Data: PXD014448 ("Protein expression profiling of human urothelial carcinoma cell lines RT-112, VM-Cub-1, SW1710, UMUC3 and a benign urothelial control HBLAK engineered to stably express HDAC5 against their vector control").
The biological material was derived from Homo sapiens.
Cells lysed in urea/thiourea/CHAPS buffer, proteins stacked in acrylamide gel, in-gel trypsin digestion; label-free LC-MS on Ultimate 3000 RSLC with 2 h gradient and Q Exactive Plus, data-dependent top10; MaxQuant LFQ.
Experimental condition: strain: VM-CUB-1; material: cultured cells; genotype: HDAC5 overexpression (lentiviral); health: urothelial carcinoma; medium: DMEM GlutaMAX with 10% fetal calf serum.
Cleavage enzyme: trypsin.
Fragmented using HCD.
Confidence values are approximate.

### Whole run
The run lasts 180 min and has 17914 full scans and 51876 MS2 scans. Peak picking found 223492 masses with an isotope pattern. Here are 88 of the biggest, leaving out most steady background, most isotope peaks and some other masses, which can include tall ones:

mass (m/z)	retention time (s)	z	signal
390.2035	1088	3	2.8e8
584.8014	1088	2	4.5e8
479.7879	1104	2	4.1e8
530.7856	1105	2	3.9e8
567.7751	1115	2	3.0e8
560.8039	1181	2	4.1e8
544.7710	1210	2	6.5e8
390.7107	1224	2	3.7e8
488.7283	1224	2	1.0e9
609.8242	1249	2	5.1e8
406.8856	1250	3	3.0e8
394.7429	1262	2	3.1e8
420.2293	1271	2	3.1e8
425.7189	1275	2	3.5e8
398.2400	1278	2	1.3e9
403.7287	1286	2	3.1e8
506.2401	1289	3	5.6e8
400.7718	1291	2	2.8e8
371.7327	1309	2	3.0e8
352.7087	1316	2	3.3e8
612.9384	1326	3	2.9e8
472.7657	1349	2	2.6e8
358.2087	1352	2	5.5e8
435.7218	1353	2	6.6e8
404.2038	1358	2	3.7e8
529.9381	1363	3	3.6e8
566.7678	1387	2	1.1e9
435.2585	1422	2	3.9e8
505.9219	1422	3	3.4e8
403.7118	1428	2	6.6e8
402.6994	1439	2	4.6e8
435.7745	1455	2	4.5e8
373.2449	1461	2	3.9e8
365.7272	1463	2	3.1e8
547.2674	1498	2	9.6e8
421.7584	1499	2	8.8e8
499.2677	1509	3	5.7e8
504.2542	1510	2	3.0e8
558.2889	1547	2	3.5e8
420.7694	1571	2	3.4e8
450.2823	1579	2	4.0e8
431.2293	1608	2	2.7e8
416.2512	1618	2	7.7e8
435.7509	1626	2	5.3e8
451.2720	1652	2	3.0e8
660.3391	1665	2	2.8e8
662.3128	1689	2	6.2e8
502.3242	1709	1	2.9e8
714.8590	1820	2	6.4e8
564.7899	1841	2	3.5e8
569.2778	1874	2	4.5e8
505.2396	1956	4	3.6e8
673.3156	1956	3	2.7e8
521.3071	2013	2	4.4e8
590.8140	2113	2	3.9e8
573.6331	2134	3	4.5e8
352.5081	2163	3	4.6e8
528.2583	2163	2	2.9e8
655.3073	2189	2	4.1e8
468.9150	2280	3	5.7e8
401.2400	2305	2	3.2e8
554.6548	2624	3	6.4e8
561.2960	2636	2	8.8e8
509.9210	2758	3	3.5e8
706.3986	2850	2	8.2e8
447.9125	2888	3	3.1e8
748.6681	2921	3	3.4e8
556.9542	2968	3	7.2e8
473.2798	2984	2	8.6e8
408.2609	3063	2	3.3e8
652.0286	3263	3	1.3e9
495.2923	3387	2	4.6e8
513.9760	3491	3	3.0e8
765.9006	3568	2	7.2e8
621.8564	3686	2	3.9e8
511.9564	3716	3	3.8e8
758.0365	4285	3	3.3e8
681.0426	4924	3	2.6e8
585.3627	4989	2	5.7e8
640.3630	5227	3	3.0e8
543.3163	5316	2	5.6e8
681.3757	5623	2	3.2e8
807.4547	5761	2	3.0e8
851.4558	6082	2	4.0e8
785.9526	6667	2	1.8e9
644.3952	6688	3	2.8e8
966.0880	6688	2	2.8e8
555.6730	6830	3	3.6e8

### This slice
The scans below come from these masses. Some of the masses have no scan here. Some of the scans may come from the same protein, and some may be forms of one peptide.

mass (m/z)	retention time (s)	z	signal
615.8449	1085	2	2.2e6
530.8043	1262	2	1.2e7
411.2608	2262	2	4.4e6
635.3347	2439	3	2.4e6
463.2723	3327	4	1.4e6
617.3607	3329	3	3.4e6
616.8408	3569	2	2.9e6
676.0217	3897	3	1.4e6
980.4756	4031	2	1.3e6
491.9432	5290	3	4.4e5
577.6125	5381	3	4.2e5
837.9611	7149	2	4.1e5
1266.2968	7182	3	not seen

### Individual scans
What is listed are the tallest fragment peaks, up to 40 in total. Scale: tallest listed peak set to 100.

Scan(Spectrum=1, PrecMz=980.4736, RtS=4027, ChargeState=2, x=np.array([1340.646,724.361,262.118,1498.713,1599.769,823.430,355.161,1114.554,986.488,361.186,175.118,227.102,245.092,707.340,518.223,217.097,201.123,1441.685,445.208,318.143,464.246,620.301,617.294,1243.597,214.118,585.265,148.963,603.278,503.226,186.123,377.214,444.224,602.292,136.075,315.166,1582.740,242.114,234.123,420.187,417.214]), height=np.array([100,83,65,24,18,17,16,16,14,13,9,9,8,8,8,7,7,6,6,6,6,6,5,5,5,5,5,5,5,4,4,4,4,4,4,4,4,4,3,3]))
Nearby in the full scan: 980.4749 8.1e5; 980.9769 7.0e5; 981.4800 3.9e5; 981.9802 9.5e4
Peptide: FNVTGTPEQYVPYSTTR
Confidence: 0.99
Runners-up: none found
Protein: NADH dehydrogenase [ubiquinone] 1 alpha subcomplex subunit 12 (NDUFA12, Q9UI09)
Marked peaks:
y(1): 175.118
y(3): 377.214
y(4): 464.246
y(6): 724.361
y(7): 823.430
y(8): 986.488
y(9): 1114.554
y(10): 1243.597
y(11): 1340.646
y(12): 1441.685
y(13): 1498.713
y(14): 1599.769
b(2): 262.118
b(3): 361.186
b(6): 620.301
y(6)-17: 707.340
y(14)-17: 1582.740
b(2)-17: 245.092
b(4)-18: 444.224
b(4)-17: 445.208
b(6)-18: 602.292
b(6)-17: 603.278
a(2): 234.123
internal NV-28: 186.123
internal VT: 201.123
internal NV: 214.118
internal PE: 227.102
internal NVT: 315.166
internal PEQ: 355.161
internal PEQY: 518.223
internal PEQYV: 617.294
imm(Y): 136.075

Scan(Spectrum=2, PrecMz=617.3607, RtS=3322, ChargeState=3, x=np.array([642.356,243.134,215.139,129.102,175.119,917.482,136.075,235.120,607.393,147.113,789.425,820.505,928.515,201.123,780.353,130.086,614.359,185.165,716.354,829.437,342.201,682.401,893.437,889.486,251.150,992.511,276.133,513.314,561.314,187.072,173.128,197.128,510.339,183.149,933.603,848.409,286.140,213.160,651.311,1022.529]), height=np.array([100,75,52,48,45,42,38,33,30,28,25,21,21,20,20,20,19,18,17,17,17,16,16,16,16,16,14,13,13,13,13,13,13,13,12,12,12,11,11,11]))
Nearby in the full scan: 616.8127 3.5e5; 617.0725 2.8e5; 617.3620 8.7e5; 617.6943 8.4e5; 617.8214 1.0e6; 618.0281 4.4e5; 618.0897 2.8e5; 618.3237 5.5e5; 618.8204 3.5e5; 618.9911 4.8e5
Peptide: RVLSGEFQIVNPHLLK
Confidence: 0.99
Runners-up: none found
Protein: Ribonucleoside-diphosphate reductase large subunit (RRM1, P23921)
Marked peaks:
y(1): 147.113
y(4): 510.339
y(5): 607.393
y(7): 820.505
b(5): 513.314
b(6): 642.356
b(7): 789.425
b(8): 917.482
y(1)-18: 129.102
y(1)-17: 130.086
a(6): 614.359
a(8): 889.486

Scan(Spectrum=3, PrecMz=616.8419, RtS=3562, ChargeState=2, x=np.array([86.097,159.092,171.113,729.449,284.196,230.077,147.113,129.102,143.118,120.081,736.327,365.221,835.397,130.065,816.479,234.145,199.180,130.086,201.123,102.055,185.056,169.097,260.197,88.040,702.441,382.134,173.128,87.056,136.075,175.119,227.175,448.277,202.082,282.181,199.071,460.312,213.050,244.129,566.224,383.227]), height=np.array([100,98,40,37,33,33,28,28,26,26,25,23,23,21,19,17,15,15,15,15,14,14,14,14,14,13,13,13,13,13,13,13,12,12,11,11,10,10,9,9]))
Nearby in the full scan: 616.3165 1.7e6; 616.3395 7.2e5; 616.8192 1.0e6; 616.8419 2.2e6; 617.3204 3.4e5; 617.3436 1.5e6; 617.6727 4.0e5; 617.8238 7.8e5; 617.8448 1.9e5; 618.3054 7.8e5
Peptide: ESNSLEISLIK
Confidence: 0.90
Runners-up: none found
Protein: NudC domain-containing protein 1 (NUDCD1, Q96RS6)
Marked peaks:
y(1): 147.113
y(2): 260.197
y(4): 460.312
y(6): 702.441
y(1)-18: 129.102
y(1)-17: 130.086
b(2)-18: 199.071
a(1): 102.055
imm(L/I): 86.097
imm(N): 87.056

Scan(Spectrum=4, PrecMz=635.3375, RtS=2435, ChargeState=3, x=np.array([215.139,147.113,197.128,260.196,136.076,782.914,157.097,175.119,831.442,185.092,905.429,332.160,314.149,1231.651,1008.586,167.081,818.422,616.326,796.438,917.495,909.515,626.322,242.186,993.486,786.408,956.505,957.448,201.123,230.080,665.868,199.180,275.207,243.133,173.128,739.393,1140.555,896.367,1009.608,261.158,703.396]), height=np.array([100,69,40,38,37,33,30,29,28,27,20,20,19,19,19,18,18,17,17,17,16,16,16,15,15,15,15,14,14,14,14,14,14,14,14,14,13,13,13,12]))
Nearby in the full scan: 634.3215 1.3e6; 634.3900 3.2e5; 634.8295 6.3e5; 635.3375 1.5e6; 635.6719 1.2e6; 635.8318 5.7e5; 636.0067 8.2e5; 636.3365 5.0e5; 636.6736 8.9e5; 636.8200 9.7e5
Peptide: ELPSFVGEKVDEEGLKK
Confidence: 0.99
Runners-up: none found
Protein: Protein S100-A2 (S100A2, P29034)
Marked peaks:
y(1): 147.113
y(2): 275.207
y(6): 703.396
y(7): 818.422
y(8): 917.495
y(11): 1231.651
y(11)^2+: 616.326
y(12)^2+: 665.868
y(13)^2+: 739.393
y(14)^2+: 782.914
y(15)^2+: 831.442
b(2): 243.133
a(2): 215.139
internal VG: 157.097
internal PS-18: 167.081
internal PS: 185.092
internal LK: 242.186
internal PSF-18: 314.149
internal PSF: 332.160

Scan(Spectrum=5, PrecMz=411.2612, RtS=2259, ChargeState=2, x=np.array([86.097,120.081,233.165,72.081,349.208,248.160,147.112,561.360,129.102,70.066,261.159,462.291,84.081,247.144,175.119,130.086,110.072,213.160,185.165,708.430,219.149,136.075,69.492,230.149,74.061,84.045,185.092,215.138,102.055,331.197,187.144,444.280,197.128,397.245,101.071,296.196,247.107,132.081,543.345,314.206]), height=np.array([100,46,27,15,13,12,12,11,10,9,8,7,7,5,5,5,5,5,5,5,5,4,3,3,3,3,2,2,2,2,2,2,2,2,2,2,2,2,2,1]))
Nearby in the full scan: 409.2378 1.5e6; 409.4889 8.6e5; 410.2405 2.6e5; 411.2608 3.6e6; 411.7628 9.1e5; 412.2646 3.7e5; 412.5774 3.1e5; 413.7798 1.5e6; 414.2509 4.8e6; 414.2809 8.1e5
Peptide: LFVLTTK
Confidence: 0.99
Runners-up: none found
Protein: NudC domain-containing protein 1 (NUDCD1, Q96RS6)
Marked peaks:
y(1): 147.112
y(2): 248.160
y(3): 349.208
y(4): 462.291
y(5): 561.360
y(6): 708.430
b(2): 261.159
y(1)-18: 129.102
y(1)-17: 130.086
y(2)-18: 230.149
y(3)-18: 331.197
y(4)-18: 444.280
y(5)-18: 543.345
a(2): 233.165
internal VL-28: 185.165
internal LT-28: 187.144
internal LT-18: 197.128
internal VL: 213.160
internal LT: 215.138
internal FV-28: 219.149
internal FV: 247.144
internal VLT-18: 296.196
internal VLT: 314.206
imm(V): 72.081
imm(T): 74.061
imm(K-17): 84.081
imm(L/I): 86.097
imm(F): 120.081

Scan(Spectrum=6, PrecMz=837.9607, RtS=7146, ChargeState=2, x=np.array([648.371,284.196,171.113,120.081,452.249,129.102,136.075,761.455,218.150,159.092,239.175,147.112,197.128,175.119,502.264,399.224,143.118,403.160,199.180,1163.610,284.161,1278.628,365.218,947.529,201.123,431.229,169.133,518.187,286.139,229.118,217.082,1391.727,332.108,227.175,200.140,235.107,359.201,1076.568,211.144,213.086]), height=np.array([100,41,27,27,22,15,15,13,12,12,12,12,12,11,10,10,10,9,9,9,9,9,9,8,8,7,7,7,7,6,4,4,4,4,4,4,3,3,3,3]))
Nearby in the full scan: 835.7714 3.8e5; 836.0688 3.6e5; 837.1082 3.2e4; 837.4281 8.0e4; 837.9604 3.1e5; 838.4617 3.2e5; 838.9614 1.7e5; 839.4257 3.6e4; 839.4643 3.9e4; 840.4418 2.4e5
Peptide: IGLLDSEWIPVSFAK
Confidence: 0.99
Runners-up: none found
Protein: Amphoterin-induced protein 2 (AMIGO2, Q86SJ2)
Marked peaks:
y(1): 147.112
y(2): 218.150
y(3): 365.218
y(4): 452.249
y(6): 648.371
y(7): 761.455
y(8): 947.529
y(9): 1076.568
y(10): 1163.610
y(11): 1278.628
y(12): 1391.727
b(2): 171.113
b(3): 284.196
y(1)-18: 129.102
y(2)-18: 200.140
y(2)-17: 201.123
a(2): 143.118
internal PV-28: 169.133
internal PV: 197.128
internal LL-28: 199.180
internal IP: 211.144
internal SE: 217.082
internal LL: 227.175
internal LD: 229.118
internal SF: 235.107
internal PVS: 284.161
internal DSE: 332.108
internal GLLD: 399.224
internal SEW: 403.160
internal PVSF: 431.229
internal PVSFA: 502.264
internal DSEW: 518.187
imm(F): 120.081
imm(W): 159.092

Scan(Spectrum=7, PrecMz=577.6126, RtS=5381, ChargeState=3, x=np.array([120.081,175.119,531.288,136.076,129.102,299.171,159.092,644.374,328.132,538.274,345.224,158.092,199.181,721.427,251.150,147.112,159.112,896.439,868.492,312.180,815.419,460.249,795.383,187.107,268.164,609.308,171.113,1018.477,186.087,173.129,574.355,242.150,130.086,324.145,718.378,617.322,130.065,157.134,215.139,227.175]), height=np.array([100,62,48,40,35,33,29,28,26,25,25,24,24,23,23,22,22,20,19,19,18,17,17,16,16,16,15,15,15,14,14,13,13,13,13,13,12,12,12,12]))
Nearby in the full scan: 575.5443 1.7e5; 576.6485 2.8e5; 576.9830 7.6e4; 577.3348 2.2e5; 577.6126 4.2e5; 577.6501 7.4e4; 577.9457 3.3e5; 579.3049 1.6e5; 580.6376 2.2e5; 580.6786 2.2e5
Peptide: C[+39.9949]ALALWHTWAPEHR
Confidence: 0.70
Runners-up: none found
Protein: Prolyl 3-hydroxylase 3 (P3H3, Q8IVL6), if the peptide is right
Marked peaks:
y(1): 175.119
y(2): 312.180
y(4): 538.274
y(5): 609.308
y(6): 795.383
y(7): 896.439
b(3): 328.132
y(1)-17: 158.092
imm(W): 159.092

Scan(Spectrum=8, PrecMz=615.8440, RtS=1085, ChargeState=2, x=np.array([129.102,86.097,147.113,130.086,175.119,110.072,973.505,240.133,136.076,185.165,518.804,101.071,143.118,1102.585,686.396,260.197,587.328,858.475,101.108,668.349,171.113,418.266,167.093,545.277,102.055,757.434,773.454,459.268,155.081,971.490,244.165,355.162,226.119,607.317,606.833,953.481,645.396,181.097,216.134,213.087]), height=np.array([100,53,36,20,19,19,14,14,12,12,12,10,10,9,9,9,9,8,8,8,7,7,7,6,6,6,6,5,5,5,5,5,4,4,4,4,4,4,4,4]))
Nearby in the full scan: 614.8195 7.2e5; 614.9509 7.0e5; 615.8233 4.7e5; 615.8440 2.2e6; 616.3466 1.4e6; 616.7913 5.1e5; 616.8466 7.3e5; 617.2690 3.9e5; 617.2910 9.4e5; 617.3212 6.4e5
Peptide: KSNQQNLGTIK
Confidence: 0.99
Runners-up: none found
Protein: Ribonucleoside-diphosphate reductase large subunit (RRM1, P23921)
Marked peaks:
y(1): 147.113
y(2): 260.197
y(4): 418.266
y(6): 645.396
y(7): 773.454
y(10): 1102.585
b(2): 216.134
b(9): 971.490
y(1)-18: 129.102
y(1)-17: 130.086
b(9)-18: 953.481
a(1): 101.108
precursor-18^2+: 606.833
imm(L/I): 86.097
imm(Q): 101.071

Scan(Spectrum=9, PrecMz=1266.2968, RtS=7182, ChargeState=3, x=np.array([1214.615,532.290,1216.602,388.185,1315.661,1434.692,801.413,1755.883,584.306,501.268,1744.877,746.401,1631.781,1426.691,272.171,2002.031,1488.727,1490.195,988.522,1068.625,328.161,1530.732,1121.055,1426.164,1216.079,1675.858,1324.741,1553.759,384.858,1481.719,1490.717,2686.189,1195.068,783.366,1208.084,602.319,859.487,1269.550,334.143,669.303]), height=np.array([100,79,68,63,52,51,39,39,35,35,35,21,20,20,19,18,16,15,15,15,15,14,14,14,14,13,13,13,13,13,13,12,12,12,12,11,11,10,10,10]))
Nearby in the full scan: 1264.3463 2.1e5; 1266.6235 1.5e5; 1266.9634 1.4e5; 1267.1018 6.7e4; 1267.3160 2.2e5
Peptide: [-17.0265]-QYLLTQAQPGPWEYHSAVLTSQTPEEIC[+57.0215]ANIIR
Confidence: 0.90
Runners-up: none found
Protein: GTPase Era, mitochondrial (ERAL1, O75616)
Marked peaks:
y(6): 746.401
y(7): 859.487
y(8): 988.522
y(10): 1214.615
y(11): 1315.661
y(13): 1530.732
y(14): 1631.781
y(15): 1744.877
y(18): 2002.031
y(21)^2+: 1216.079
y(25)^2+: 1434.692
b(3): 388.185
b(4): 501.268
b(5): 602.319
b(7): 801.413
y(12)-17: 1426.691
y(25)-17^2+: 1426.164
y(26)-17^2+: 1490.195
b(5)-18: 584.306
internal QAQ: 328.161

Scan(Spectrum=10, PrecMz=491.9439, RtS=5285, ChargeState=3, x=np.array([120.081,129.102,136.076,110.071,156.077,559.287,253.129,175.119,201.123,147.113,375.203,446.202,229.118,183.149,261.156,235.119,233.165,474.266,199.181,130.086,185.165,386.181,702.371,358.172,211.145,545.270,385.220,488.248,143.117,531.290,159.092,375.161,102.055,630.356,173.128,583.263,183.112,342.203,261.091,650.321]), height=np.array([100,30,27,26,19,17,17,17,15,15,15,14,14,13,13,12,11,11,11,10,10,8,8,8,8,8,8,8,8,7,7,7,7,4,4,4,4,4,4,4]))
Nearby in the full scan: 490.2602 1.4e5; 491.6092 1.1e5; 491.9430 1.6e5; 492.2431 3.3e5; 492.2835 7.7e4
Peptide: IPYNAVLDLVNNK picked at isotope +1
Confidence: 0.99
Runners-up: none found
Protein: Sulfhydryl oxidase 2 (QSOX2, Q6ZRP7)
Marked peaks:
y(1): 147.113
y(2): 261.156
y(3): 375.203
y(4): 474.266
y(6): 702.371
b(2): 211.145
b(4): 488.248
b(5): 559.287
y(1)-18: 129.102
y(1)-17: 130.086
y(3)-17: 358.172
a(2): 183.149
a(5): 531.290
internal LDL: 342.203
internal PYNA: 446.202
internal PYNAV: 545.270
imm(Y): 136.076

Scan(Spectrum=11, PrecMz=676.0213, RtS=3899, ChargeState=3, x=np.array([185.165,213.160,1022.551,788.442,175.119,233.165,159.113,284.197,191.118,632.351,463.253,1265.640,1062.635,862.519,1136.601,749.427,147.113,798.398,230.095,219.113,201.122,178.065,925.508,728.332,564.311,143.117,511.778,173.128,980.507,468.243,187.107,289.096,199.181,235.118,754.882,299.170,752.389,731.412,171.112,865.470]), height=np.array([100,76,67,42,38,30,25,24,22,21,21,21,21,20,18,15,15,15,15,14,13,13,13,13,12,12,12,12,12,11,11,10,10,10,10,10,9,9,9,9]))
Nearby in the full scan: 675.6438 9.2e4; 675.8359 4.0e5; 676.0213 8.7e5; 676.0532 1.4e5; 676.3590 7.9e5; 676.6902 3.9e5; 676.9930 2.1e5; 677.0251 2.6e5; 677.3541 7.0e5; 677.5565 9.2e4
Peptide: LVAFSSGVENPHGVWAVTR
Confidence: 0.99
Runners-up: none found
Protein: Prolyl 3-hydroxylase 3 (P3H3, Q8IVL6)
Marked peaks:
y(1): 175.119
y(5): 632.351
y(6): 731.412
y(7): 788.442
y(8): 925.508
y(8)^2+: 463.253
y(9): 1022.551
y(9)^2+: 511.778
y(10): 1136.601
y(11): 1265.640
y(14)^2+: 754.882
y(15)^2+: 798.398
b(2): 213.160
b(3): 284.197
a(2): 185.165
internal VA-28: 143.117
internal VA: 171.112
internal VT-28: 173.128
internal AF-28: 191.118
internal VT: 201.122
internal AF: 219.113
internal PH: 235.118

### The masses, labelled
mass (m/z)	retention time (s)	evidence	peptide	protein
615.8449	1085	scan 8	KSNQQNLGTIK	RRM1
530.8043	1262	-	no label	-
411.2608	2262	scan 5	LFVLTTK	NUDCD1
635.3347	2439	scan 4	ELPSFVGEKVDEEGLKK	S100A2
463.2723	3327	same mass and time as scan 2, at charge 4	RVLSGEFQIVNPHLLK	RRM1
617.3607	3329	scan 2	RVLSGEFQIVNPHLLK	RRM1
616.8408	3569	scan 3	ESNSLEISLIK	NUDCD1
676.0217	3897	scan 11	LVAFSSGVENPHGVWAVTR	P3H3
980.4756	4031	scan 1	FNVTGTPEQYVPYSTTR	NDUFA12
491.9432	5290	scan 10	IPYNAVLDLVNNK picked at isotope +1	QSOX2
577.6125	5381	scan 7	C[+39.9949]ALALWHTWAPEHR (uncertain)	P3H3, if the peptide is right
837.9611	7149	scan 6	IGLLDSEWIPVSFAK	AMIGO2
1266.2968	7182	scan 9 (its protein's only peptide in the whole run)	[-17.0265]-QYLLTQAQPGPWEYHSAVLTSQTPEEIC[+57.0215]ANIIR	ERAL1 (rests on one peptide)

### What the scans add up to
- Scans 2 and 8: 2 peptides of Ribonucleoside-diphosphate reductase large subunit (RRM1, P23921). These scans cover residues 414-424 and 628-643 of its 792 residues.
- Scans 3 and 5: 2 peptides of NudC domain-containing protein 1 (NUDCD1, Q96RS6). These scans cover residues 340-350 and 566-572 of its 583 residues.